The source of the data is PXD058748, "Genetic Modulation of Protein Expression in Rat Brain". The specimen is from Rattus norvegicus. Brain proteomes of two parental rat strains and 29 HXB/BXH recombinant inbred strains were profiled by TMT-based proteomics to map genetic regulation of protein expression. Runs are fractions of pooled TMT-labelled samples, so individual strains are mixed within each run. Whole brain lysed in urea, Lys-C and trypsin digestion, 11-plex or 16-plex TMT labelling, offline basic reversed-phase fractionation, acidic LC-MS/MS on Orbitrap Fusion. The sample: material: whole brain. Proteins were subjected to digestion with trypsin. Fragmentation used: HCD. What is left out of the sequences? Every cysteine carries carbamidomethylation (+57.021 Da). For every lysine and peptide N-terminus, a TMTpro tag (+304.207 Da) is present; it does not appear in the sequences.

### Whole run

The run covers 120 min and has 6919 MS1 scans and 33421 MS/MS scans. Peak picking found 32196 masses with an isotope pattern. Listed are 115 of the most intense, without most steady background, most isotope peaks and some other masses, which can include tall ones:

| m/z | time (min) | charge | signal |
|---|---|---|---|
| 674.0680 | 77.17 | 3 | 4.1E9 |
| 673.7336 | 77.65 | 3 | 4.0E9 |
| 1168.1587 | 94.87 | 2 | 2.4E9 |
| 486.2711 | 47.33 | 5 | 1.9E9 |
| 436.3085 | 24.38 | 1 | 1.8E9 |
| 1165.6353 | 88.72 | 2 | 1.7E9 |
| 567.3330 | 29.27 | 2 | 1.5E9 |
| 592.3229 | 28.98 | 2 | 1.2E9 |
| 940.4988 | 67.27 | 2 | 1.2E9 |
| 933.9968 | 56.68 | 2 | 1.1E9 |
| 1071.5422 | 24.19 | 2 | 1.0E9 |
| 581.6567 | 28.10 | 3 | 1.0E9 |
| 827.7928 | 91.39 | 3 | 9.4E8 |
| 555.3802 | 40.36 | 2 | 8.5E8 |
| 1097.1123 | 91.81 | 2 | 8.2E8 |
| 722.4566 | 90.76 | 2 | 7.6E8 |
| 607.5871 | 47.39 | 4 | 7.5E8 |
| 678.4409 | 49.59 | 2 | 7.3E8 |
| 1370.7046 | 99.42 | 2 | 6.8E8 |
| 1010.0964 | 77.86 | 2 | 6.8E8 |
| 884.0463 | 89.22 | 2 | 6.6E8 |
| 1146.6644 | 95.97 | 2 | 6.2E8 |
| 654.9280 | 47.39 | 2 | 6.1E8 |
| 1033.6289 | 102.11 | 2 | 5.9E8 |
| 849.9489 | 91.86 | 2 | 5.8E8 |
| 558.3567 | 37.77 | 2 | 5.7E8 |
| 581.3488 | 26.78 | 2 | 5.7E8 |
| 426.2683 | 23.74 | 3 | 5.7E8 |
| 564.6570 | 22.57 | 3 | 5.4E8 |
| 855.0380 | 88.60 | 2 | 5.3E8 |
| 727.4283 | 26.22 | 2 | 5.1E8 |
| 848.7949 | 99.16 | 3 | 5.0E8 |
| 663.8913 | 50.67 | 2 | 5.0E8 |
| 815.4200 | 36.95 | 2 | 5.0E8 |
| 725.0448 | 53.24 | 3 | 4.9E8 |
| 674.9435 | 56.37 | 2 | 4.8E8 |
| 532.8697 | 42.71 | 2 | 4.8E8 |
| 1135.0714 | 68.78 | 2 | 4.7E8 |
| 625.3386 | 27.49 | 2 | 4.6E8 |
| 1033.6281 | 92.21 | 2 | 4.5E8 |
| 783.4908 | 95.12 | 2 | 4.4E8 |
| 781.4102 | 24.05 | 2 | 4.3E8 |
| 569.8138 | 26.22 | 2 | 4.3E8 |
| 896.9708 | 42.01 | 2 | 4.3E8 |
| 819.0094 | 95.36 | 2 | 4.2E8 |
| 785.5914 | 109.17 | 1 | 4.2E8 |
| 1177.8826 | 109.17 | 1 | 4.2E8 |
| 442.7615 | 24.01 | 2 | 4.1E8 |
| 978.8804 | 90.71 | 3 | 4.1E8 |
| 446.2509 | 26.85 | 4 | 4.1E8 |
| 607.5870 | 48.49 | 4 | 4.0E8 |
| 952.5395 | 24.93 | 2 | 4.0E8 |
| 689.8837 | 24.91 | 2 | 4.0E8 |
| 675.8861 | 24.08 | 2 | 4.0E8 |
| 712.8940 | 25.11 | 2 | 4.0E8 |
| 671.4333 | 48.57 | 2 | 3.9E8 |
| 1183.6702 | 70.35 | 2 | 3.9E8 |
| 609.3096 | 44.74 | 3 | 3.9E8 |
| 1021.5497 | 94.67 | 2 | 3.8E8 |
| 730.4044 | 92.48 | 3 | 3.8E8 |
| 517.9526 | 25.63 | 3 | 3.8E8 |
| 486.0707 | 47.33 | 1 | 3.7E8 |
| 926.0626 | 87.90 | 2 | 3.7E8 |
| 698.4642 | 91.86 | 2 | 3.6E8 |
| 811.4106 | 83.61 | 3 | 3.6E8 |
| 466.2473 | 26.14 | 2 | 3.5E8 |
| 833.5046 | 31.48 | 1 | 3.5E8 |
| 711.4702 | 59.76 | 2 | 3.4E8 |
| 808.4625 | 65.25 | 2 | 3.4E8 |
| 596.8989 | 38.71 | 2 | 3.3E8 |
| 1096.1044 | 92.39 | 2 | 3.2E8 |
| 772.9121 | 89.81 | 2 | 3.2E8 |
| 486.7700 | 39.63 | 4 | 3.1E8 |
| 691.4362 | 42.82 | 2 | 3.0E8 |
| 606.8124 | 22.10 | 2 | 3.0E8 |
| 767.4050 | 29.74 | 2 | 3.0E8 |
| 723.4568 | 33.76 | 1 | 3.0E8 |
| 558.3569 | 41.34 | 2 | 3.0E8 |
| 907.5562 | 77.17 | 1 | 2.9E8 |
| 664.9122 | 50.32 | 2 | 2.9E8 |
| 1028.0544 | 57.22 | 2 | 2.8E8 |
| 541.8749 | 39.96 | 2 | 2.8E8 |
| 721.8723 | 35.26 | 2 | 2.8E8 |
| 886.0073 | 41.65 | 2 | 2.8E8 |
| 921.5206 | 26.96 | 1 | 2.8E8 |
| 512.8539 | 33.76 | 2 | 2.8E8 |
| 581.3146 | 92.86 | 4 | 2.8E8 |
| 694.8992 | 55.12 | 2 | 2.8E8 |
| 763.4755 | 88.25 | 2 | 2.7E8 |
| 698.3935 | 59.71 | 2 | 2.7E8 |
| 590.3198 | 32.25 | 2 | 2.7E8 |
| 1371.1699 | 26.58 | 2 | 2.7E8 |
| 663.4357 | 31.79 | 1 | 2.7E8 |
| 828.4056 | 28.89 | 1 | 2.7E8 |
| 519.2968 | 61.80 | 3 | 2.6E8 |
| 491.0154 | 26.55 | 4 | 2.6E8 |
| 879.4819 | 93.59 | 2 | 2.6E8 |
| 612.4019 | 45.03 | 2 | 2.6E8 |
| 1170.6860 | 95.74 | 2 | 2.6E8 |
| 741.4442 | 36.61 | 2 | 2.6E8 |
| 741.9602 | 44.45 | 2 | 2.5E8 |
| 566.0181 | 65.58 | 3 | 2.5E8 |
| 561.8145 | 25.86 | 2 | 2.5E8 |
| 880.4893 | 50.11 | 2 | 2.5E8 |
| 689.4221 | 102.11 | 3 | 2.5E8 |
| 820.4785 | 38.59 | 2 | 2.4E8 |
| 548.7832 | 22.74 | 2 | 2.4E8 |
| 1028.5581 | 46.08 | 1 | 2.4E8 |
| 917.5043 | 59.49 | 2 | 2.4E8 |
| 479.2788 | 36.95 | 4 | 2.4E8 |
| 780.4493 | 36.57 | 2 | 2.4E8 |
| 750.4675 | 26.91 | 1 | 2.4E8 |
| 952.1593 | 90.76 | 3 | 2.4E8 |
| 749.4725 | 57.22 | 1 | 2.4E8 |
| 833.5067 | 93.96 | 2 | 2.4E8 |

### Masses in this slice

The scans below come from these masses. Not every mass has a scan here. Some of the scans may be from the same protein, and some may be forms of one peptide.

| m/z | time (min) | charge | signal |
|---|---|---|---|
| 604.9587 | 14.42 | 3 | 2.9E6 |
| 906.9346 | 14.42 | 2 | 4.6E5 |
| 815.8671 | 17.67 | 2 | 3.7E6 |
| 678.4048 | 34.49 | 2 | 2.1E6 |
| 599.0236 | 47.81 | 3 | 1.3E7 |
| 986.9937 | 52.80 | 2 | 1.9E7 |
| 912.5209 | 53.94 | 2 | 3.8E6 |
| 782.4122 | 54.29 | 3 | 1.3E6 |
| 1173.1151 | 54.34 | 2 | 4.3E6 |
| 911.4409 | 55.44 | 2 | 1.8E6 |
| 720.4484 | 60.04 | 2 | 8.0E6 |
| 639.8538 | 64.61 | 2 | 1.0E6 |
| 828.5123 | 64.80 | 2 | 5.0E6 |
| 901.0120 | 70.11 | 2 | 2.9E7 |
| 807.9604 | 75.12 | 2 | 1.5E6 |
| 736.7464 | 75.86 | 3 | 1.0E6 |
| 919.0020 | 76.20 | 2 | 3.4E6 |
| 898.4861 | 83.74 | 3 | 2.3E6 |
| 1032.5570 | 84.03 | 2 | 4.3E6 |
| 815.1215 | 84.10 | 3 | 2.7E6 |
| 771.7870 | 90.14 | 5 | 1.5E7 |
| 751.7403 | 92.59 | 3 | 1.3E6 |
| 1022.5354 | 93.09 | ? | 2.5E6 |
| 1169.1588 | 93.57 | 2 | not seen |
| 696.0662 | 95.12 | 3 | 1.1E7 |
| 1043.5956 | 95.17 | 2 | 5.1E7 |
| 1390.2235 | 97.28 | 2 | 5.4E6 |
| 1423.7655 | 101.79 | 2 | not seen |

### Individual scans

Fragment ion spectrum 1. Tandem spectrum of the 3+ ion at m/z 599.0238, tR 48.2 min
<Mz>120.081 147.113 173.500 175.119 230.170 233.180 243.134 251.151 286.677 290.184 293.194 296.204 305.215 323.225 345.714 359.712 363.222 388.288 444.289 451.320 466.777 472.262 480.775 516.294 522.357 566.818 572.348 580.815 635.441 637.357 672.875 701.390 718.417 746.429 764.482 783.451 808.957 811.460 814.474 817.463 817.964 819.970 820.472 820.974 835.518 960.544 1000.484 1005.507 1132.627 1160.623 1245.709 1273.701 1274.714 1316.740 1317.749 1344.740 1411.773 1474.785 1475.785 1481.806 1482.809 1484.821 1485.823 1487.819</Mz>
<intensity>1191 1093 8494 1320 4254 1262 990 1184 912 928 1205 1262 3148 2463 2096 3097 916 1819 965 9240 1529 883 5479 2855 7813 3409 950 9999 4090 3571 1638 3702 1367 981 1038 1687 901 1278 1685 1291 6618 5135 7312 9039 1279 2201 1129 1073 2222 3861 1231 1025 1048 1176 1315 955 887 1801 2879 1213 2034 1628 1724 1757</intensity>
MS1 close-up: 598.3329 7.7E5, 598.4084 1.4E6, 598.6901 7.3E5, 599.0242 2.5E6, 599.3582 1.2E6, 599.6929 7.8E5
Fragment matches:
* 451.320 = y1 +K
* 522.357 = y2 +A
* 635.441 = y3 +L
* 764.482 = y4 +E
* 835.518 = y5 +A
* 718.417 = b3 +RQE
* 359.712 = b3²⁺
* 960.544 = b5 +LE
* 480.775 = b5²⁺
* 516.294 = b6²⁺ +A
* 1160.623 = b7 +E
* 580.815 = b7²⁺
* 1273.701 = b8 +L
* 637.357 = b8²⁺
* 1344.740 = b9 +A
* 672.875 = b9²⁺
* 1316.740 = y9-H2O
* 572.348 = b2-NH3
* 286.677 = b2-NH3²⁺
* 701.390 = b3-NH3
* 814.474 = b4-NH3
* 472.262 = b5-NH3²⁺
* 1132.627 = a7
* 1245.709 = a8
* 243.134 = int. EL
* 305.215 = intact tag
* 1274.714 = b8 M+1
* 1317.749 = y9-H2O M+1
Leading candidate: RQELEAELAK (high)

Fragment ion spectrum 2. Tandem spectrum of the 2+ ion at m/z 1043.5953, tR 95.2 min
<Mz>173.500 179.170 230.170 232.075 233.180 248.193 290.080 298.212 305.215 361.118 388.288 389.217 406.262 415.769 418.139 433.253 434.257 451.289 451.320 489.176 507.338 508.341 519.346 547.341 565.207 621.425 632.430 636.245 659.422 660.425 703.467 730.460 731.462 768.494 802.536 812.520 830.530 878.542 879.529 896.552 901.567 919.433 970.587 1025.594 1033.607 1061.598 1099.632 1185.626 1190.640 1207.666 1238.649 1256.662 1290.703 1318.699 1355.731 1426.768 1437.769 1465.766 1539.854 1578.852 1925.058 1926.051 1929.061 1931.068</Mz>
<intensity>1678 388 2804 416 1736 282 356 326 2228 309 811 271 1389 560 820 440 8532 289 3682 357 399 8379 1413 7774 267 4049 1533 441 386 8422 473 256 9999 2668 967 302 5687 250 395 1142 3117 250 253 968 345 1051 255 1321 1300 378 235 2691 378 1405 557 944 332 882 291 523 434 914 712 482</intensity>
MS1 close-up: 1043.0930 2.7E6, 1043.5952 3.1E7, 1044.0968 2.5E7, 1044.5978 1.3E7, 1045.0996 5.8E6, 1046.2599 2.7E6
Fragment matches:
* 451.320 = y1 +K
* 508.341 = y2 +G
* 621.425 = y3 +L
* 768.494 = y4 +F
* 896.552 = y5 +Q
* 1025.594 = y6 +E
* 1185.626 = y7 +C
* 1256.662 = y8 +A
* 1355.731 = y9 +V
* 1426.768 = y10 +A
* 1539.854 = y11 +L
* 434.257 = b1 +E
* 547.341 = b2 +L
* 660.425 = b3 +L
* 731.462 = b4 +A
* 830.530 = b5 +V
* 901.567 = b6 +A
* 1061.598 = b7 +C
* 1190.640 = b8 +E
* 1318.699 = b9 +Q
* 1465.766 = b10 +F
* 1578.852 = b11 +L
* 879.529 = y5-NH3
* 1238.649 = y8-H2O
* 812.520 = b5-H2O
* 406.262 = a1
* 519.346 = a2
* 632.430 = a3
* 703.467 = a4
* 802.536 = a5
* 1033.607 = a7
* 1290.703 = a9
* 1437.769 = a10
* 232.075 = int. AC
* 290.080 = int. CE
* 298.212 = int. LLA
* 361.118 = int. ACE
* 389.217 = int. QFL
* 418.139 = int. CEQ
* 489.176 = int. ACEQ
* 565.207 = int. CEQF
* 305.215 = intact tag
Leading candidate: ELLAVACEQFLGK (high)

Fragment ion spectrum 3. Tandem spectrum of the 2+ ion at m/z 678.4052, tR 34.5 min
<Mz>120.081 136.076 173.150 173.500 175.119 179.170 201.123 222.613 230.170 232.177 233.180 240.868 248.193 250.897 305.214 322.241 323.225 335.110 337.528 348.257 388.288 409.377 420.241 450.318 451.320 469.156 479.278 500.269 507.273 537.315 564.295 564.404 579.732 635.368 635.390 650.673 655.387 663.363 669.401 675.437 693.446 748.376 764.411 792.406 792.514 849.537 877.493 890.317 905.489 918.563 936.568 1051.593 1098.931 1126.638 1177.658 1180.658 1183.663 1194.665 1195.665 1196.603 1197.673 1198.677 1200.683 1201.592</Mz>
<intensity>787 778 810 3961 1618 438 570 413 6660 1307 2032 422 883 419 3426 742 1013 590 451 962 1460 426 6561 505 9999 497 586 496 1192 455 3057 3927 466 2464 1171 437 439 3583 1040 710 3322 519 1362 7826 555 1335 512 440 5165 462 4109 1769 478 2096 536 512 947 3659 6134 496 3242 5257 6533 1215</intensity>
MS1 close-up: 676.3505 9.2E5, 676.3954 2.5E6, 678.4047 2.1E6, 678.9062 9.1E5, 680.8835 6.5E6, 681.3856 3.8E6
Fragment matches:
* 451.320 = y1 +K
* 564.404 = y2 +I
* 693.446 = y3 +E
* 792.514 = y4 +V
* 849.537 = y5 +G
* 936.568 = y6 +S
* 420.241 = b1 +D
* 507.273 = b2 +S
* 564.295 = b3 +G
* 663.363 = b4 +V
* 792.406 = b5 +E
* 905.489 = b6 +I
* 675.437 = y3-H2O
* 918.563 = y6-H2O
* 479.278 = a2
* 635.368 = a4
* 764.411 = a5
* 877.493 = a6
* 669.401 = prec-H2O²⁺
* 305.214 = intact tag
Leading candidate: DSGVEIK (high)

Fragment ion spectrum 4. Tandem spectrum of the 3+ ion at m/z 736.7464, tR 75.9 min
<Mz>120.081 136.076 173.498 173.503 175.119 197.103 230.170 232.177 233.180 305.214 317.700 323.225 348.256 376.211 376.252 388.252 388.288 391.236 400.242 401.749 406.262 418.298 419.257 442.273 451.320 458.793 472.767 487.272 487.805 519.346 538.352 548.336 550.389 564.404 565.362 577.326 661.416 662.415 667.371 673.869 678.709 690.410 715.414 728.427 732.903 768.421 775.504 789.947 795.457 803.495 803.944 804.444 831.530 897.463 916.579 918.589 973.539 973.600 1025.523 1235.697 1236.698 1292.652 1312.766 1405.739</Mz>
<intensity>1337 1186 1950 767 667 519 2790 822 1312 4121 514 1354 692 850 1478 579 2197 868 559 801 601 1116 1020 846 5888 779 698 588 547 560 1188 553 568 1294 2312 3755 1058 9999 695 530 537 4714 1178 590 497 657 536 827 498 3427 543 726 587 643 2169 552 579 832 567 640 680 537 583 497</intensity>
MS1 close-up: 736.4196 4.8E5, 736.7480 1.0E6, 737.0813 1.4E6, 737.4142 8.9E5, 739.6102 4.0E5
Fragment matches:
* 451.320 = y1 +K
* 565.362 = y2 +N
* 662.415 = y3 +P
* 400.242 = y4²⁺ +H
* 973.539 = y6 +SS
* 487.272 = y6²⁺
* 1292.652 = y9 +GFD
* 1405.739 = y10 +L
* 376.252 = b1 +A
* 577.326 = b3 +SN
* 690.410 = b4 +L
* 803.495 = b5 +L
* 916.579 = b6 +L
* 973.600 = b7 +G
* 1235.697 = b9 +FD
* 548.336 = y2-NH3
* 348.256 = a1
* 775.504 = a5
* 120.081 = Imm-F
* 305.214 = intact tag
* 1236.698 = b9 M+1
Leading candidate: ASNLLLGFDSSHPNK (high)

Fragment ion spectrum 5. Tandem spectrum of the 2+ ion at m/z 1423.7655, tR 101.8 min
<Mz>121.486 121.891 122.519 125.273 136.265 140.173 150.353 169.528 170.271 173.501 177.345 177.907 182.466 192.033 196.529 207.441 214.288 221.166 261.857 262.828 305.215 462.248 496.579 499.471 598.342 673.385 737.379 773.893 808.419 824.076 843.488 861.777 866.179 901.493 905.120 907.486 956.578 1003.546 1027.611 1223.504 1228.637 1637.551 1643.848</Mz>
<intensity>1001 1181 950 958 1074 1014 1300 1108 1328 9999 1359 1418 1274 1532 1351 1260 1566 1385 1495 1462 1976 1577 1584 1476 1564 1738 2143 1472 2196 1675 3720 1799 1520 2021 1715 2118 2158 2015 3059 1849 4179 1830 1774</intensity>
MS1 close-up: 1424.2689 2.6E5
Fragment matches:
* 901.493 = y8
* 1228.637 = y11 +PET
* 737.379 = b4
* 808.419 = b5 +A
* 907.486 = b6 +V
* 673.385 = b4-CH4SO
* 843.488 = b6-CH4SO
* 956.578 = b7-CH4SO
* 1027.611 = b8-CH4SO
* 305.215 = intact tag
Leading candidate: M(+15.99)GVEAVLALLEATPETPACVVSLR (low)

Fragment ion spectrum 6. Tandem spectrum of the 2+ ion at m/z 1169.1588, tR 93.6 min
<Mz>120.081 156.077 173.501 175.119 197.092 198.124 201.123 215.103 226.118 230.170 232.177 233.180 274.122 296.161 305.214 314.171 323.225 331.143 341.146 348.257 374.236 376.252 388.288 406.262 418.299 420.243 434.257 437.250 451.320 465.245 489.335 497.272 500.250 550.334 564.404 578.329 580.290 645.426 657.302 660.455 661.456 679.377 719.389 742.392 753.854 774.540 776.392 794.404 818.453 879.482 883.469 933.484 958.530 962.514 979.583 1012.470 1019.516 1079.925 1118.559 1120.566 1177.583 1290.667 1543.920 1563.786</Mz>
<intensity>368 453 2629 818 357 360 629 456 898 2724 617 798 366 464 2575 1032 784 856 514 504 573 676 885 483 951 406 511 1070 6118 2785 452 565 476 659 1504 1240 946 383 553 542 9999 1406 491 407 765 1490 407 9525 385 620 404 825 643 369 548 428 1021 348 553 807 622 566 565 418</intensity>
Fragment matches:
* 451.320 = y1 +K
* 564.404 = y2 +L
* 661.456 = y3 +P
* 774.540 = y4 +L
* 1543.920 = y11
* 465.245 = b1 +C
* 578.329 = b2 +I
* 679.377 = b3 +T
* 794.404 = b4 +D
* 1019.516 = b6 +PQ
* 1120.566 = b7 +T
* 1177.583 = b8 +G
* 1290.667 = b9 +L
* 1563.786 = b11 +CL
* 776.392 = b4-H2O
* 437.250 = a1
* 550.334 = a2
* 198.124 = int. PQ-CO
* 226.118 = int. PQ
* 274.122 = int. LC
* 331.143 = int. GLC
* 341.146 = int. DPQ
* 497.272 = int. PQTGL
* 657.302 = int. PQTGLC
* 305.214 = intact tag
Leading candidate: CITDPQTGLCLLPLK (high)

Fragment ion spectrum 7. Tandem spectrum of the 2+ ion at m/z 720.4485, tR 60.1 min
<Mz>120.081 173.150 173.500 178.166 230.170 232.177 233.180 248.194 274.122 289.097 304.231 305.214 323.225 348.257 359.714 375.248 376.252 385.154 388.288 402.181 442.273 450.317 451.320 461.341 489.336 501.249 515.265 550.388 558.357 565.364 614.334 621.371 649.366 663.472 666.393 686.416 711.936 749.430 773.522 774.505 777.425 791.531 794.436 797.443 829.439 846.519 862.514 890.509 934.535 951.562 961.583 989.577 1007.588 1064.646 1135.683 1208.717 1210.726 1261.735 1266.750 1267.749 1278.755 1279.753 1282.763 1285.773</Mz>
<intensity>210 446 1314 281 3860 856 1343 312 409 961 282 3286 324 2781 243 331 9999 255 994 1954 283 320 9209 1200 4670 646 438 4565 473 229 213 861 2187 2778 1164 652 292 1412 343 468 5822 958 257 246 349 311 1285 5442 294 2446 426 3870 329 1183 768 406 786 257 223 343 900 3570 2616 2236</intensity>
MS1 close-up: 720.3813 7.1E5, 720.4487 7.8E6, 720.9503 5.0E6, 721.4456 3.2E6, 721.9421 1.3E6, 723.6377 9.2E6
Fragment matches:
* 451.320 = y1 +K
* 550.388 = y2 +V
* 663.472 = y3 +L
* 791.531 = y4 +Q
* 951.562 = y5 +C
* 1064.646 = y6 +I
* 376.252 = b1 +A
* 489.336 = b2 +I
* 649.366 = b3 +C
* 777.425 = b4 +Q
* 890.509 = b5 +L
* 989.577 = b6 +V
* 773.522 = y4-H2O
* 774.505 = y4-NH3
* 934.535 = y5-NH3
* 348.257 = a1
* 461.341 = a2
* 621.371 = a3
* 749.430 = a4
* 862.514 = a5
* 961.583 = a6
* 711.936 = prec-NH3²⁺
* 274.122 = int. IC
* 289.097 = int. CQ
* 402.181 = int. ICQ
* 501.249 = int. CQLV
* 515.265 = int. ICQL
* 305.214 = intact tag
Leading candidate: AICQLVK (high)

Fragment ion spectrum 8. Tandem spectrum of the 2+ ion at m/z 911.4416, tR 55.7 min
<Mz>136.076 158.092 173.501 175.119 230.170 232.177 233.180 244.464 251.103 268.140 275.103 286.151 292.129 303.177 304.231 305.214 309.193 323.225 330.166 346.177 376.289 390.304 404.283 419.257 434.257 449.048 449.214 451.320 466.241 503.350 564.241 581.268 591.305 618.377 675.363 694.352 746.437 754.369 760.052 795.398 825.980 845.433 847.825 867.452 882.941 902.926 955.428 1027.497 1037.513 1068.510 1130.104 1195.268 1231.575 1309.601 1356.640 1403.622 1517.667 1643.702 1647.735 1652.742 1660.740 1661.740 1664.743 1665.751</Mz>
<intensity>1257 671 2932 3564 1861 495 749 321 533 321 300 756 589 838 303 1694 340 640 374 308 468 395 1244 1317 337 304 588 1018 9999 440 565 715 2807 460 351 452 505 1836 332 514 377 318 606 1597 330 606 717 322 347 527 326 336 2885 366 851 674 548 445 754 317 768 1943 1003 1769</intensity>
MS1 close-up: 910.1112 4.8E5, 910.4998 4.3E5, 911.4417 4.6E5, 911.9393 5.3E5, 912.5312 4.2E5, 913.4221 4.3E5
Fragment matches:
* 175.119 = y1 +R
* 303.177 = y2 +Q
* 466.241 = y3 +Y
* 581.268 = y4 +D
* 694.352 = y5 +L
* 795.398 = y6 +T
* 955.428 = y7 +C
* 1068.510 = y8 +L
* 1231.575 = y9 +Y
* 1403.622 = y11 +GD
* 419.257 = b1 +N
* 591.305 = b3 +GD
* 754.369 = b4 +Y
* 867.452 = b5 +L
* 1356.640 = b9
* 158.092 = y1-NH3
* 286.151 = y2-NH3
* 449.214 = y3-NH3
* 564.241 = y4-NH3
* 902.926 = prec-NH3²⁺
* 292.129 = int. YQ
* 330.166 = int. TLD
* 136.076 = Imm-Y
* 305.214 = intact tag
Leading candidate: NGDYLCTLDYQR (high)

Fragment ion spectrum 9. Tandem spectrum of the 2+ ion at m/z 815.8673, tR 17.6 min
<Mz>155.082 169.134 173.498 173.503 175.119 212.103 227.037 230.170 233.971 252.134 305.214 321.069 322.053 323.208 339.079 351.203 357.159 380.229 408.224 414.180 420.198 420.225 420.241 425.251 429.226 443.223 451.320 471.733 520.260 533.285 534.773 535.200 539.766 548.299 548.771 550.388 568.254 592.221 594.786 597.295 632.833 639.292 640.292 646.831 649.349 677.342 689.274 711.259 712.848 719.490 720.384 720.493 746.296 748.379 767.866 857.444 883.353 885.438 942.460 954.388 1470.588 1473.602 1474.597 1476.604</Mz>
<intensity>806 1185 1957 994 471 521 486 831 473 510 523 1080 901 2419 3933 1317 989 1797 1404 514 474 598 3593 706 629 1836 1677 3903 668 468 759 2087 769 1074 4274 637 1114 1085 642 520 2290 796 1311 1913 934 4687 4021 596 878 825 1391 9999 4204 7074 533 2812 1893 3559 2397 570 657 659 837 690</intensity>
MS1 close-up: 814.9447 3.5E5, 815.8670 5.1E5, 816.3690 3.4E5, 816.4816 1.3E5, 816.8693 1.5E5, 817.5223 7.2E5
Fragment matches:
* 339.079 = y2 +CC
* 535.200 = y4 +PV
* 592.221 = y5 +G
* 689.274 = y6 +P
* 746.296 = y7 +G
* 883.353 = y8 +H
* 954.388 = y9 +A
* 420.241 = b1 +D
* 548.299 = b2 +Q
* 677.342 = b3 +E
* 748.379 = b4 +A
* 885.438 = b5 +H
* 942.460 = b6 +G
* 471.733 = b6²⁺
* 520.260 = b7²⁺ +P
* 548.771 = b8²⁺ +G
* 597.295 = b9²⁺ +P
* 646.831 = b10²⁺ +V
* 321.069 = y2-H2O
* 539.766 = b8-H2O²⁺
* 649.349 = a3
* 720.384 = a4
* 857.444 = a5
* 155.082 = int. GP
* 212.103 = int. GPG
* 252.134 = int. PGP
* 351.203 = int. PGPV
* 357.159 = int. PVC
* 414.180 = int. GPVC
* 305.214 = intact tag
Leading candidate: DQEAHGPGPVCC (high)

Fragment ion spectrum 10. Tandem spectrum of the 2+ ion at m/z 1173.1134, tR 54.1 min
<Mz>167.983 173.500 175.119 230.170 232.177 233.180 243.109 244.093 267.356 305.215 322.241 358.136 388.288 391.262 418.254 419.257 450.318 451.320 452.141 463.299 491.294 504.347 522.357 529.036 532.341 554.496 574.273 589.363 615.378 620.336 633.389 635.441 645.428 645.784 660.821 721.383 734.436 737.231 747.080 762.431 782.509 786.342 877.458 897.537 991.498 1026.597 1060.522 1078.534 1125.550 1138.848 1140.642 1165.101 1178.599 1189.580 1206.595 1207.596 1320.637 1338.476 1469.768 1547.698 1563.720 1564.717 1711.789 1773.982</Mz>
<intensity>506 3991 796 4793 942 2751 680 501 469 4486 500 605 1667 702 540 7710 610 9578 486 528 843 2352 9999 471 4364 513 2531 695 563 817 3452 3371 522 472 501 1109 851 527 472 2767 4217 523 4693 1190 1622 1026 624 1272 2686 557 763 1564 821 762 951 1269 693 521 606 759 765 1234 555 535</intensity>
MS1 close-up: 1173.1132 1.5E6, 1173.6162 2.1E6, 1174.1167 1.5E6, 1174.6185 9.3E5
Fragment matches:
* 451.320 = y1 +K
* 522.357 = y2 +A
* 635.441 = y3 +I
* 782.509 = y4 +F
* 897.537 = y5 +D
* 419.257 = b1 +N
* 532.341 = b2 +L
* 633.389 = b3 +T
* 762.431 = b4 +E
* 877.458 = b5 +D
* 991.498 = b6 +N
* 1078.534 = b7 +S
* 1206.595 = b8 +Q
* 1320.637 = b9 +N
* 1563.720 = b11 +QD
* 615.378 = b3-H2O
* 1060.522 = b7-H2O
* 391.262 = a1
* 504.347 = a2
* 734.436 = a4
* 1178.599 = a8
* 243.109 = int. QN
* 244.093 = int. QD
* 358.136 = int. NQD
* 305.215 = intact tag
* 1207.596 = b8 M+1
* 1564.717 = b11 M+1
Leading candidate: NLTEDNSQNQDFIAK (high)

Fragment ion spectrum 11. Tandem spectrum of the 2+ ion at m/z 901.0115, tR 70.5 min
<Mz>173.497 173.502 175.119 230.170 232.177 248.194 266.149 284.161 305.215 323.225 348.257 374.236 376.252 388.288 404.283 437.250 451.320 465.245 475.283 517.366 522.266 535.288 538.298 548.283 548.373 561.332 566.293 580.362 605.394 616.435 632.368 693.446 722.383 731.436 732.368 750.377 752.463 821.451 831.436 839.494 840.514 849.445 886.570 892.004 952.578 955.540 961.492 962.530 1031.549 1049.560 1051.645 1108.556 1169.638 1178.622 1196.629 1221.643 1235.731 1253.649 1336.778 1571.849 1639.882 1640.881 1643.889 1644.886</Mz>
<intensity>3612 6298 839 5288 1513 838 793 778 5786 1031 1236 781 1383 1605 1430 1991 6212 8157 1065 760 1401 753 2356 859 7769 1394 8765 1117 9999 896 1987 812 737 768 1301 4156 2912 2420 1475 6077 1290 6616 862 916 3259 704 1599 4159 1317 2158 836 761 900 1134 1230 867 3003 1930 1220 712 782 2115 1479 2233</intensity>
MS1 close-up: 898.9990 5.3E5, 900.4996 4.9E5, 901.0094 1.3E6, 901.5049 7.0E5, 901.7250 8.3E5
Fragment matches:
* 451.320 = y1 +K
* 548.373 = y2 +P
* 605.394 = y3 +G
* 752.463 = y4 +F
* 839.494 = y5 +S
* 952.578 = y6 +I
* 1051.645 = y7 +V
* 1235.731 = y9 +PS
* 1336.778 = y10 +T
* 465.245 = b1 +C
* 566.293 = b2 +T
* 750.377 = b4 +PS
* 849.445 = b5 +V
* 962.530 = b6 +I
* 1049.560 = b7 +S
* 1196.629 = b8 +F
* 1253.649 = b9 +G
* 561.332 = y8-NH3²⁺
* 548.283 = b2-H2O
* 732.368 = b4-H2O
* 831.436 = b5-H2O
* 1031.549 = b7-H2O
* 1178.622 = b8-H2O
* 437.250 = a1
* 538.298 = a2
* 722.383 = a4
* 821.451 = a5
* 892.004 = prec-H2O²⁺
* 266.149 = int. PSV-H2O
* 284.161 = int. PSV
* 305.215 = intact tag
Leading candidate: CTPSVISFGPK (high)

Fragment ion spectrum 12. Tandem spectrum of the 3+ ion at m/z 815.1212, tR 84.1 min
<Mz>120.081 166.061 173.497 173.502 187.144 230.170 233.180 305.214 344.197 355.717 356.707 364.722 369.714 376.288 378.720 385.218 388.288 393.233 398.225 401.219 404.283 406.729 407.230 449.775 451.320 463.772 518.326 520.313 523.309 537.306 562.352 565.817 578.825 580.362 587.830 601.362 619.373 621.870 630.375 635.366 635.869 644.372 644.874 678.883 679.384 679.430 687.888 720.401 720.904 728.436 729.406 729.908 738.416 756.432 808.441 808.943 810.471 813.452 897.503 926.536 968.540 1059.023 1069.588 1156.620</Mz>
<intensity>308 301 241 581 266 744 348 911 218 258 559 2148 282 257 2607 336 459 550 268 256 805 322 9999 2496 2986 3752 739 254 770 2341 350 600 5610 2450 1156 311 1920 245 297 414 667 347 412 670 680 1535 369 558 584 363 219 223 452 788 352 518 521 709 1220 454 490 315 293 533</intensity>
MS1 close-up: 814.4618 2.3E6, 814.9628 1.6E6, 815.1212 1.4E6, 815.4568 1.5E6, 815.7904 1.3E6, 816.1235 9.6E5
Fragment matches:
* 451.320 = y1 +K
* 580.362 = y2 +E
* 679.430 = y3 +V
* 810.471 = y4 +M
* 897.503 = y5 +S
* 968.540 = y6 +A
* 1069.588 = y7 +T
* 1156.620 = y8 +S
* 404.283 = b1 +V
* 518.326 = b2 +N
* 619.373 = b3 +T
* 756.432 = b4 +H
* 378.720 = b4²⁺
* 813.452 = b5 +G
* 407.230 = b5²⁺
* 926.536 = b6 +I
* 463.772 = b6²⁺
* 537.306 = b7²⁺ +F
* 587.830 = b8²⁺ +T
* 644.372 = b9²⁺ +I
* 687.888 = b10²⁺ +S
* 738.416 = b11²⁺ +T
* 562.352 = y2-H2O
* 601.362 = b3-H2O
* 369.714 = b4-H2O²⁺
* 398.225 = b5-H2O²⁺
* 678.883 = b10-H2O²⁺
* 729.406 = b11-H2O²⁺
* 808.441 = b13-H2O²⁺
* 376.288 = a1
* 728.436 = a4
* 120.081 = Imm-F
* 305.214 = intact tag
* 644.874 = b9²⁺ M+1
* 679.384 = b10-H2O²⁺ M+1
* 729.908 = b11-H2O²⁺ M+1
* 808.943 = b13-H2O²⁺ M+1
Leading candidate: VNTHGIFTISTASMVEK (high)

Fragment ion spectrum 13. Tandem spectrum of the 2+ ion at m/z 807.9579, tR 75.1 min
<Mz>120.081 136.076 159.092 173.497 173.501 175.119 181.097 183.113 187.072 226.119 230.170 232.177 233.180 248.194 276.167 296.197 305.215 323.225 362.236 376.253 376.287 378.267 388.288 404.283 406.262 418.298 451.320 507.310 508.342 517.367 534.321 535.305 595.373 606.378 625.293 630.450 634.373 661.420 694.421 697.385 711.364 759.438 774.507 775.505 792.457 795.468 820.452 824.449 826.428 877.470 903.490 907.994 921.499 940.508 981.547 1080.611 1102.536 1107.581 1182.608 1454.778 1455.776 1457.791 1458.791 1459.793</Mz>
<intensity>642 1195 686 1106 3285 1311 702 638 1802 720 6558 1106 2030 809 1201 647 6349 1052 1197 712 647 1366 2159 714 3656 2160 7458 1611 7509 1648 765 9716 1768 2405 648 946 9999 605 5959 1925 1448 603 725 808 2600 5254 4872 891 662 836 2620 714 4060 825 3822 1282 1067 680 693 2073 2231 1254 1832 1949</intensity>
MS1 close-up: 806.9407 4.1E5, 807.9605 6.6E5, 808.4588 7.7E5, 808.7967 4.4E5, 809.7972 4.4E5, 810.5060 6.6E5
Fragment matches:
* 451.320 = y1 +K
* 508.342 = y2 +G
* 694.421 = y3 +W
* 795.468 = y4 +T
* 981.547 = y5 +W
* 1080.611 = y6 +V
* 406.262 = b1 +T
* 535.305 = b2 +E
* 634.373 = b3 +V
* 820.452 = b4 +W
* 921.499 = b5 +T
* 1107.581 = b6 +W
* 903.490 = b5-H2O
* 378.267 = a1
* 507.310 = a2
* 606.378 = a3
* 792.457 = a4
* 159.092 = Imm-W
* 305.215 = intact tag
Leading candidate: TEVWTWGK (high)

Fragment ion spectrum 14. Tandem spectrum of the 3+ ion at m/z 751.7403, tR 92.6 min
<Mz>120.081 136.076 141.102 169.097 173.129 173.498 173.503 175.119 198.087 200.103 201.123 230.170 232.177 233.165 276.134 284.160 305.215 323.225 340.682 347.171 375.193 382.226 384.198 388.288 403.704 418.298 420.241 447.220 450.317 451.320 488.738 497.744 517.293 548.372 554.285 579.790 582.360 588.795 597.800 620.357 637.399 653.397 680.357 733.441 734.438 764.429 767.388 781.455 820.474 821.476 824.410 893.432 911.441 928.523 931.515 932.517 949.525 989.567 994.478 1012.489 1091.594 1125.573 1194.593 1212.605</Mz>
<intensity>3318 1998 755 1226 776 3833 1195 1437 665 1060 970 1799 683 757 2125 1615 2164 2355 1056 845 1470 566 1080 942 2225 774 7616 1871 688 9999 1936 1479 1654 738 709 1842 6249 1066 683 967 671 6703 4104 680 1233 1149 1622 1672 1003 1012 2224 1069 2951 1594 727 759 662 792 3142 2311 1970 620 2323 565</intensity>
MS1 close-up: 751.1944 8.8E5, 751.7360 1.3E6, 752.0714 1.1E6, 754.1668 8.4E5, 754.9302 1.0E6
Fragment matches:
* 451.320 = y1 +K
* 582.360 = y2 +M
* 653.397 = y3 +A
* 781.455 = y4 +Q
* 928.523 = y5 +F
* 420.241 = b1 +D
* 517.293 = b2 +P
* 680.357 = b3 +Y
* 767.388 = b4 +S
* 824.410 = b5 +G
* 911.441 = b6 +S
* 1012.489 = b7 +T
* 1125.573 = b8 +I
* 1212.605 = b9 +S
* 764.429 = y4-NH3
* 893.432 = b6-H2O
* 994.478 = b7-H2O
* 1194.593 = b9-H2O
* 173.129 = int. IS-CO
* 200.103 = int. QA
* 201.123 = int. IS
* 276.134 = int. FQ
* 347.171 = int. FQA
* 120.081 = Imm-F
* 136.076 = Imm-Y
* 305.215 = intact tag
Leading candidate: DPYSGSTISLFQAMK (high)

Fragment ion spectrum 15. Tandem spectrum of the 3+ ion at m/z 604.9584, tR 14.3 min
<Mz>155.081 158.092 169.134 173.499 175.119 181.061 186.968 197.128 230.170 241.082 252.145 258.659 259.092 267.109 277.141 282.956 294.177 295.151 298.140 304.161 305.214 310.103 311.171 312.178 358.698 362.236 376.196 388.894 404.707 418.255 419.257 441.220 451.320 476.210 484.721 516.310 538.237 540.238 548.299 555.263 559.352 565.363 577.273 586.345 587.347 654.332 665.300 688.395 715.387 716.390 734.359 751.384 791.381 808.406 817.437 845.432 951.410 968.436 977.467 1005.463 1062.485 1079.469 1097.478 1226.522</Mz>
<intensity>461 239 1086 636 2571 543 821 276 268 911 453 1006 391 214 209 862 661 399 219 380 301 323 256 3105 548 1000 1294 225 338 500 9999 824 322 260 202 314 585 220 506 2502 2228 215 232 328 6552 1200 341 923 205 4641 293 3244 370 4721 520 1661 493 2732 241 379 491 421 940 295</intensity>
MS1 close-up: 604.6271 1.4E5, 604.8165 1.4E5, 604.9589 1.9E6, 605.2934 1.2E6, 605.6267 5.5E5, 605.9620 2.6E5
Fragment matches:
* 175.119 = y1 +R
* 312.178 = y2 +H
* 441.220 = y3 +E
* 555.263 = y4 +N
* 654.332 = y5 +V
* 751.384 = y6 +P
* 376.196 = y6²⁺
* 808.406 = y7 +G
* 404.707 = y7²⁺
* 968.436 = y8 +C
* 484.721 = y8²⁺
* 1097.478 = y9 +E
* 1226.522 = y10 +E
* 362.236 = b1 +G
* 419.257 = b2 +G
* 516.310 = b3 +P
* 587.347 = b4 +A
* 716.390 = b5 +E
* 845.432 = b6 +E
* 1005.463 = b7 +C
* 1062.485 = b8 +G
* 158.092 = y1-NH3
* 295.151 = y2-NH3
* 538.237 = y4-NH3
* 734.359 = y6-NH3
* 791.381 = y7-NH3
* 951.410 = y8-NH3
* 476.210 = y8-NH3²⁺
* 1079.469 = y9-H2O
* 540.238 = y9-H2O²⁺
* 559.352 = a4
* 688.395 = a5
* 817.437 = a6
* 977.467 = a7
* 155.081 = int. GP
* 169.134 = int. PV-CO
* 197.128 = int. PV
* 241.082 = int. EE-H2O
* 259.092 = int. EE
* 267.109 = int. EH
* 298.140 = int. PAE
* 311.171 = int. PVN
* 577.273 = int. PVNEH
* 305.214 = intact tag
Leading candidate: GGPAEECGPVNEHR (high)

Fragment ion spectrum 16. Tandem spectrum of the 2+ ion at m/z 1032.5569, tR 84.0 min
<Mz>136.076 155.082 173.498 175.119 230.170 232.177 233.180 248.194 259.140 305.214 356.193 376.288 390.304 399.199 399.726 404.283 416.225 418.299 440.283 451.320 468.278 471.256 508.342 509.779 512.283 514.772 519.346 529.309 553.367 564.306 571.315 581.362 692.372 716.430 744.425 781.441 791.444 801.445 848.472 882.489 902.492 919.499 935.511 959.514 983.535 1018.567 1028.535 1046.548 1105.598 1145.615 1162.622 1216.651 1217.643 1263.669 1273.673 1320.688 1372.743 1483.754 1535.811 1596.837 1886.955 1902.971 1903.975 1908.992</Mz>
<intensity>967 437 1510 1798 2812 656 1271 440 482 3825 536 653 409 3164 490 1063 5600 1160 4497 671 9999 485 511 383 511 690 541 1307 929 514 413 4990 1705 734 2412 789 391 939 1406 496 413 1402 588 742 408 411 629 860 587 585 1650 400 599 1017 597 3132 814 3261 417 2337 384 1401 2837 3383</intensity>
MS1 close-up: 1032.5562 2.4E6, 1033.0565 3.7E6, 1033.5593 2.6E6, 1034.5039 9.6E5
Fragment matches:
* 175.119 = y1 +R
* 416.225 = y4 +PGS
* 529.309 = y5 +L
* 692.372 = y6 +Y
* 791.444 = y7 +V
* 919.499 = y9 +AG
* 1018.567 = y10 +V
* 1105.598 = y11 +S
* 1162.622 = y12 +G
* 1263.669 = y13 +T
* 1320.688 = y14 +G
* 1483.754 = y15 +Y
* 1596.837 = y16 +L
* 468.278 = b1 +Y
* 581.362 = b2 +L
* 744.425 = b3 +Y
* 801.445 = b4 +G
* 902.492 = b5 +T
* 959.514 = b6 +G
* 1046.548 = b7 +S
* 1145.615 = b8 +V
* 1216.651 = b9 +A
* 1273.673 = b10 +G
* 1372.743 = b11 +V
* 1535.811 = b12 +Y
* 399.199 = y4-NH3
* 512.283 = y5-NH3
* 1028.535 = b7-H2O
* 440.283 = a1
* 553.367 = a2
* 716.430 = a3
* 155.082 = int. PG
* 136.076 = Imm-Y
* 305.214 = intact tag
Leading candidate: YLYGTGSVAGVYLPGSR (high)

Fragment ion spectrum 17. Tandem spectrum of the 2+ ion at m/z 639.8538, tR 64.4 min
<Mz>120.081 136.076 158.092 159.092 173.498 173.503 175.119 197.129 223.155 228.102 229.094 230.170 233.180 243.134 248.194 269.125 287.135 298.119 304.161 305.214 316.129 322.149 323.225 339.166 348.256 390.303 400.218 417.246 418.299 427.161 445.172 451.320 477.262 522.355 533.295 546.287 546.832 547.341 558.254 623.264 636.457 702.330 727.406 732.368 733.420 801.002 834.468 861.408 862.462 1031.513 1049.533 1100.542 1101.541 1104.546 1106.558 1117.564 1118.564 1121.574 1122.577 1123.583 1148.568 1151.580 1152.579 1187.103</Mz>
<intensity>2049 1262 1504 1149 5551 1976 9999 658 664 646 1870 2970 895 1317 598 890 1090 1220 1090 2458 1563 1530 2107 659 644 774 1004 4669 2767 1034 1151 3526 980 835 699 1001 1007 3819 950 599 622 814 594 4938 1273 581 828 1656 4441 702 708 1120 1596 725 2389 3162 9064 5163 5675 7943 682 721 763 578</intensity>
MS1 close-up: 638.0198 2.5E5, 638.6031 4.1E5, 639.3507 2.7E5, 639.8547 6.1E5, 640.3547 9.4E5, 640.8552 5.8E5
Fragment matches:
* 175.119 = y1 +R
* 304.161 = y2 +E
* 417.246 = y3 +L
* 546.287 = y4 +E
* 732.368 = y5 +W
* 861.408 = y6 +E
* 418.299 = b1 +I
* 547.341 = b2 +E
* 733.420 = b3 +W
* 862.462 = b4 +E
* 158.092 = y1-NH3
* 287.135 = y2-NH3
* 400.218 = y3-NH3
* 390.303 = a1
* 834.468 = a4
* 427.161 = int. EWE-H2O
* 445.172 = int. EWE
* 558.254 = int. EWEL
* 159.092 = Imm-W
* 305.214 = intact tag
Leading candidate: IEWELER (high)

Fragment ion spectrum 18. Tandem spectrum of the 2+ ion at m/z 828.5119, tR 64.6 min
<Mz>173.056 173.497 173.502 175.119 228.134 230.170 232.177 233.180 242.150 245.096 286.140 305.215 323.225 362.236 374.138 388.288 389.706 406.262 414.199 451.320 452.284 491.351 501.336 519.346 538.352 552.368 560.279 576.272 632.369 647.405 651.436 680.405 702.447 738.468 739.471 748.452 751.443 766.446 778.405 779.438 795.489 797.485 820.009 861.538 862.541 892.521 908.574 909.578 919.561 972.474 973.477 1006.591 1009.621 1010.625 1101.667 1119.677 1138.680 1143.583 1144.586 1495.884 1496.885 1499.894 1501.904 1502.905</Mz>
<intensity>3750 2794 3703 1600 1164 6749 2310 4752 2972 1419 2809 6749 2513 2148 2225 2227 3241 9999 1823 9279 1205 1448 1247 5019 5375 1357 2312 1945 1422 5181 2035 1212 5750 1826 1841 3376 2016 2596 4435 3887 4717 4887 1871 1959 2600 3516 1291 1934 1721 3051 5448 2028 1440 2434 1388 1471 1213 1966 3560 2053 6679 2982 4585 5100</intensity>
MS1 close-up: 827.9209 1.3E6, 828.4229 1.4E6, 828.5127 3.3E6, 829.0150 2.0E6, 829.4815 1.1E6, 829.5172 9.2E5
Fragment matches:
* 451.320 = y1 +K
* 538.352 = y2 +S
* 651.436 = y3 +L
* 738.468 = y4 +S
* 795.489 = y5 +G
* 908.574 = y6 +L
* 1009.621 = y7 +T
* 406.262 = b1 +T
* 519.346 = b2 +I
* 647.405 = b3 +Q
* 748.452 = b4 +T
* 861.538 = b5 +L
* 1119.677 = y8-H2O
* 501.336 = b2-H2O
* 491.351 = a2
* 305.215 = intact tag
Leading candidate: TIQTLGSLSK (high)

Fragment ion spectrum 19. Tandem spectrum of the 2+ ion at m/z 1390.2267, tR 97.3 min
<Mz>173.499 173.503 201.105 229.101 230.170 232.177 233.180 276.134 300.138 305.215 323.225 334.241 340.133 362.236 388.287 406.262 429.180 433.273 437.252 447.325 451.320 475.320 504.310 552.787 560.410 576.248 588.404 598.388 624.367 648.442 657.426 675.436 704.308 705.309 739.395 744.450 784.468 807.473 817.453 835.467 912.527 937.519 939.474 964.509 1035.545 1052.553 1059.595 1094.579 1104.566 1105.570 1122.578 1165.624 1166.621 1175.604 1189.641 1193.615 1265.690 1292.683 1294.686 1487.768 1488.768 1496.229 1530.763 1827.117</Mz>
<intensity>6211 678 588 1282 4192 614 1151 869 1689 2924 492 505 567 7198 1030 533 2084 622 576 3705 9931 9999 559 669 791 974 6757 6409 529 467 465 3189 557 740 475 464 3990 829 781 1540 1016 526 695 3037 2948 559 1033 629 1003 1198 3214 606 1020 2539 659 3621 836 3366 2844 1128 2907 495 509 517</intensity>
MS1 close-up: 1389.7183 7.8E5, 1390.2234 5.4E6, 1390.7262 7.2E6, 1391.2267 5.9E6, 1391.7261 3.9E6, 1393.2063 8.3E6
Fragment matches:
* 451.320 = y1 +K
* 598.388 = y2 +F
* 784.468 = y3 +W
* 912.527 = y4 +Q
* 1059.595 = y5 +F
* 1487.768 = y9
* 362.236 = b1 +G
* 475.320 = b2 +I
* 588.404 = b3 +L
* 675.436 = b4 +S
* 835.467 = b5 +C
* 964.509 = b6 +E
* 1035.545 = b7 +A
* 1122.578 = b8 +S
* 1193.615 = b9 +A
* 1292.683 = b10 +V
* 657.426 = b4-H2O
* 817.453 = b5-H2O
* 1104.566 = b8-H2O
* 1175.604 = b9-H2O
* 334.241 = a1
* 447.325 = a2
* 560.410 = a3
* 807.473 = a5
* 1094.579 = a8
* 1165.624 = a9
* 201.105 = int. PM-CO
* 229.101 = int. PM
* 276.134 = int. FQ
* 300.138 = int. PMA
* 429.180 = int. PMAE
* 576.248 = int. PMAEF
* 704.308 = int. PMAEFQ
* 305.215 = intact tag
* 1105.570 = b8-H2O M+1
Leading candidate: GILSCEASAVPMAEFQWFK (high)

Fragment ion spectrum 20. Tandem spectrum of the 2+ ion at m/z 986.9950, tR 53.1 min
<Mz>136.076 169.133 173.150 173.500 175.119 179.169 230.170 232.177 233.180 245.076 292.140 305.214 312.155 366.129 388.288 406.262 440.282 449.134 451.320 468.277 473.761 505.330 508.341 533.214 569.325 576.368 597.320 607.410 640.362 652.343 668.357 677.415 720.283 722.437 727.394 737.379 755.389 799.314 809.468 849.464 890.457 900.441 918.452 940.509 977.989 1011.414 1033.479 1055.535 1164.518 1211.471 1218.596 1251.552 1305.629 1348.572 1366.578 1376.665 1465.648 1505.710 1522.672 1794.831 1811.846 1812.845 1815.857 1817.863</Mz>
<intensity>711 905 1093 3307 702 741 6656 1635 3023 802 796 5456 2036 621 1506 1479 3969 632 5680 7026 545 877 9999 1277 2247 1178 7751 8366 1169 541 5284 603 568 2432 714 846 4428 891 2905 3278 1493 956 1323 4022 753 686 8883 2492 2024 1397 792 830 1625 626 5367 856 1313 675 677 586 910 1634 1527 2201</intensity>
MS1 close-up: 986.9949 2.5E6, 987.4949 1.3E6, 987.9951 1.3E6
Fragment matches:
* 451.320 = y1 +K
* 508.341 = y2 +G
* 607.410 = y3 +V
* 722.437 = y4 +D
* 809.468 = y5 +S
* 940.509 = y6 +M
* 1055.535 = y7 +D
* 1218.596 = y8 +Y
* 1305.629 = y9 +S
* 1376.665 = y10 +A
* 1505.710 = y11 +E
* 468.277 = b1 +Y
* 597.320 = b2 +E
* 668.357 = b3 +A
* 755.389 = b4 +S
* 918.452 = b5 +Y
* 1033.479 = b6 +D
* 1164.518 = b7 +M
* 1251.552 = b8 +S
* 1366.578 = b9 +D
* 1465.648 = b10 +V
* 1522.672 = b11 +G
* 737.379 = b4-H2O
* 900.441 = b5-H2O
* 1348.572 = b9-H2O
* 440.282 = a1
* 569.325 = a2
* 640.362 = a3
* 727.394 = a4
* 890.457 = a5
* 977.989 = prec-H2O²⁺
* 366.129 = int. SYD
* 449.134 = int. DMSD
* 136.076 = Imm-Y
* 305.214 = intact tag
Leading candidate: YEASYDMSDVGK (high)

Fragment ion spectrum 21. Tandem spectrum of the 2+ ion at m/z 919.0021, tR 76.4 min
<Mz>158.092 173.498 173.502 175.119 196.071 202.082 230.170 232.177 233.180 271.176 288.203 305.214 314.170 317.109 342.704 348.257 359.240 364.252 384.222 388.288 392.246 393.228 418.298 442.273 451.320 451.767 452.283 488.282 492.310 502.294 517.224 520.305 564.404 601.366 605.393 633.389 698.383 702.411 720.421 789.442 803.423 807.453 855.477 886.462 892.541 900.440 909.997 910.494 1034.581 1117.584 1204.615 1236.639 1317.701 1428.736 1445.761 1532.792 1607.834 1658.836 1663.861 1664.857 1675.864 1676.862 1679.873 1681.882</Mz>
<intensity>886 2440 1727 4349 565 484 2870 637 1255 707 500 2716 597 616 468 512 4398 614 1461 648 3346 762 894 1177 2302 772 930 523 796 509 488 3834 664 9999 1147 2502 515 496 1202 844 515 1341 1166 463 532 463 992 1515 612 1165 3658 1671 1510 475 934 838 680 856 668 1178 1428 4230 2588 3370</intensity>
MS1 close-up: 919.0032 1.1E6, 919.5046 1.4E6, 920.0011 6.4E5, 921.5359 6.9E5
Fragment matches:
* 175.119 = y1 +R
* 288.203 = y2 +L
* 359.240 = y3 +A
* 488.282 = y4 +E
* 601.366 = y5 +I
* 803.423 = y7 +SD
* 1117.584 = y10 +SIN
* 1204.615 = y11 +S
* 1317.701 = y12 +I
* 1445.761 = y13 +Q
* 392.246 = b1 +S
* 520.305 = b2 +Q
* 633.389 = b3 +I
* 720.421 = b4 +S
* 807.453 = b5 +S
* 1034.581 = b7 +IN
* 1236.639 = b9 +SD
* 158.092 = y1-NH3
* 271.176 = y2-NH3
* 698.383 = y6-H2O
* 900.440 = y8-NH3
* 1428.736 = y13-NH3
* 502.294 = b2-H2O
* 702.411 = b4-H2O
* 789.442 = b5-H2O
* 364.252 = a1
* 492.310 = a2
* 605.393 = a3
* 909.997 = prec-H2O²⁺
* 910.494 = prec-NH3²⁺
* 202.082 = int. NS
* 314.170 = int. IEA
* 317.109 = int. NSD
* 305.214 = intact tag
Leading candidate: SQISSINSDIEALR (high)

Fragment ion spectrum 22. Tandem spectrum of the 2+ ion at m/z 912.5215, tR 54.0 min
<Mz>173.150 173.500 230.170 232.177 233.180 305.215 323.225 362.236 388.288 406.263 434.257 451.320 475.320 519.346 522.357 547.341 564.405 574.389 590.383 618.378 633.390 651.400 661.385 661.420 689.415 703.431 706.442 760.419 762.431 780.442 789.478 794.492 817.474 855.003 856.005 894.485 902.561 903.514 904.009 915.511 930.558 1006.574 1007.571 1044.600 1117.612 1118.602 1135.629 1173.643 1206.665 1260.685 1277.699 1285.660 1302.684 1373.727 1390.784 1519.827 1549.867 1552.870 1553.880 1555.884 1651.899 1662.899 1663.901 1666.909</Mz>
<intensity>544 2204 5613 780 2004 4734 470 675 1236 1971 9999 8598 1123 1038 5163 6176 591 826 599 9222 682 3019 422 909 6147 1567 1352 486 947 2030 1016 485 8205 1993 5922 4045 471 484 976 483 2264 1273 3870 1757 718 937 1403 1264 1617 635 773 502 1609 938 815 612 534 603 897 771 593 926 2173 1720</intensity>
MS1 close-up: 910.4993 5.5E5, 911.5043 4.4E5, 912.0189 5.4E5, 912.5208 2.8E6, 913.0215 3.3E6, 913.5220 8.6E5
Fragment matches:
* 451.320 = y1 +K
* 522.357 = y2 +A
* 651.400 = y3 +E
* 780.442 = y4 +E
* 894.485 = y5 +N
* 1007.571 = y6 +L
* 1135.629 = y7 +Q
* 1206.665 = y8 +A
* 1277.699 = y9 +A
* 1390.784 = y10 +L
* 434.257 = b1 +E
* 547.341 = b2 +L
* 618.378 = b3 +A
* 689.415 = b4 +A
* 817.474 = b5 +Q
* 930.558 = b6 +L
* 1044.600 = b7 +N
* 1173.643 = b8 +E
* 1302.684 = b9 +E
* 1373.727 = b10 +A
* 633.390 = y3-H2O
* 762.431 = y4-H2O
* 1117.612 = y7-H2O
* 1118.602 = y7-NH3
* 1260.685 = y9-NH3
* 1285.660 = b9-NH3
* 406.263 = a1
* 519.346 = a2
* 590.383 = a3
* 661.420 = a4
* 789.478 = a5
* 902.561 = a6
* 903.514 = prec-H2O²⁺
* 904.009 = prec-NH3²⁺
* 305.215 = intact tag
Leading candidate: ELAAQLNEEAK (high)

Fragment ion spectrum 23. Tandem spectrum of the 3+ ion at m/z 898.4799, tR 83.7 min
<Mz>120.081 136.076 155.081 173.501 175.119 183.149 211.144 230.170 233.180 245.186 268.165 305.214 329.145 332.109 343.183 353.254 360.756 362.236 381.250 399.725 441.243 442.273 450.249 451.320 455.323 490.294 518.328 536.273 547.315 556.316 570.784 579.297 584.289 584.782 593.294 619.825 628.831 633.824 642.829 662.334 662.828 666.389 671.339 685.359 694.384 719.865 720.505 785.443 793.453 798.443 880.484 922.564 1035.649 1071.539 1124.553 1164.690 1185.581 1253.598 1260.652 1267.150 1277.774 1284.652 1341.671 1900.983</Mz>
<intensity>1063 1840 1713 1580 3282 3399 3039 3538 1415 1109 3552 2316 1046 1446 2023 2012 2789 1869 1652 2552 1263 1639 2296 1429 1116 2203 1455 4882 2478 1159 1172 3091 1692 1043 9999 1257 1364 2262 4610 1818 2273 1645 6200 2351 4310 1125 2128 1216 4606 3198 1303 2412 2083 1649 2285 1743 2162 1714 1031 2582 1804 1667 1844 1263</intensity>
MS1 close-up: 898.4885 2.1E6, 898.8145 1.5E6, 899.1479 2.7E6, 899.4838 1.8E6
Fragment matches:
* 175.119 = y1 +R
* 720.505 = y3 +IK
* 360.756 = y3²⁺
* 922.564 = y5 +SD
* 1035.649 = y6 +I
* 518.328 = y6²⁺
* 1164.690 = y7 +E
* 1277.774 = y8 +L
* 785.443 = y10²⁺ +EY
* 1900.983 = y13 +SED
* 362.236 = b1 +G
* 490.294 = b2 +Q
* 547.315 = b3 +G
* 694.384 = b4 +F
* 793.453 = b5 +V
* 880.484 = b6 +S
* 1124.553 = b8 +ED
* 1253.598 = b9 +E
* 666.389 = a4
* 332.109 = int. SED
* 120.081 = Imm-F
* 136.076 = Imm-Y
* 305.214 = intact tag
Leading candidate: GQGFVSEDEYLEISDIKR (high)

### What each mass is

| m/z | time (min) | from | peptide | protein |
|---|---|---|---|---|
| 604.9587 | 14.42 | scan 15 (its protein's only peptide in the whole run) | GGPAEECGPVNEHR | Grm2 (rests on one peptide) |
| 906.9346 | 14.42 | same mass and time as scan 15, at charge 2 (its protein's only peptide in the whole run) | GGPAEECGPVNEHR | Grm2 (rests on one peptide) |
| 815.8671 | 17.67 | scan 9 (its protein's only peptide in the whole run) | DQEAHGPGPVCC | Tecpr1 (rests on one peptide) |
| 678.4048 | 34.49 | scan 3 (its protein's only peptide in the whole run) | DSGVEIK | Brd8 (rests on one peptide) |
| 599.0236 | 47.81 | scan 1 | RQELEAELAK | Plec |
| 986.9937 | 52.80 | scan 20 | YEASYDMSDVGK | Pfkp |
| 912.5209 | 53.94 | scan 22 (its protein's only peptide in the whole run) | ELAAQLNEEAK | Supt16h (rests on one peptide) |
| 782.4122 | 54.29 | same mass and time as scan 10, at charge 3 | NLTEDNSQNQDFIAK | Atxn10 |
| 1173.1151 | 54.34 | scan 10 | NLTEDNSQNQDFIAK | Atxn10 |
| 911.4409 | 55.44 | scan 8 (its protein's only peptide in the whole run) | NGDYLCTLDYQR | Ablim1 (rests on one peptide) |
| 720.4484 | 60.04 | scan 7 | AICQLVK | Wdr37 |
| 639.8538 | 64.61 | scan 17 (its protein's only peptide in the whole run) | IEWELER | Iqsec3 (rests on one peptide) |
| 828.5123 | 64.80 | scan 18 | TIQTLGSLSK | Rasa3 |
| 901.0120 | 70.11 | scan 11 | CTPSVISFGPK | Hsph1 |
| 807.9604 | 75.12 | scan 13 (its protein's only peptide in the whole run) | TEVWTWGK | Als2 (rests on one peptide) |
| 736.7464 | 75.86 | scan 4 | ASNLLLGFDSSHPNK | Sorl1 |
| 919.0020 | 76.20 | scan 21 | SQISSINSDIEALR | Mprip |
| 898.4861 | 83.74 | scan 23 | GQGFVSEDEYLEISDIKR | Opcml |
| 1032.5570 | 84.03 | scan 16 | YLYGTGSVAGVYLPGSR | Plec |
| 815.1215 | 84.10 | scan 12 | VNTHGIFTISTASMVEK | Hsph1 |
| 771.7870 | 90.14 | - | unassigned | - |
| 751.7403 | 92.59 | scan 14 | DPYSGSTISLFQAMK | Plec |
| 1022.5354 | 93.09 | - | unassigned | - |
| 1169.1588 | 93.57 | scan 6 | CITDPQTGLCLLPLK | Plec |
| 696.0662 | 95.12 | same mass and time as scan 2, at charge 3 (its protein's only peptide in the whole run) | ELLAVACEQFLGK | Flot2 (rests on one peptide) |
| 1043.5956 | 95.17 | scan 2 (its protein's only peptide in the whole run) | ELLAVACEQFLGK | Flot2 (rests on one peptide) |
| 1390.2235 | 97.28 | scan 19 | GILSCEASAVPMAEFQWFK | Opcml |
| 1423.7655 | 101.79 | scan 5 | M(+15.99)GVEAVLALLEATPETPACVVSLR (uncertain) | Pfkp, if the peptide is right |

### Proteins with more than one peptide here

- Scans 1, 6, 14 and 16: 4 peptides of Plectin (Plec, P30427). These scans cover residues 1890-1899, 3578-3592, 3825-3841 and 4248-4262 of its 4687 residues.
- Scans 11 and 12: 2 peptides of Heat shock protein 105 kDa (Hsph1, Q66HA8). These scans cover residues 34-44 and 484-500 of its 858 residues.
- Scans 19 and 23: 2 peptides of Opioid-binding protein/cell adhesion molecule (Opcml, P32736). These scans cover residues 177-194 and 240-258 of its 345 residues.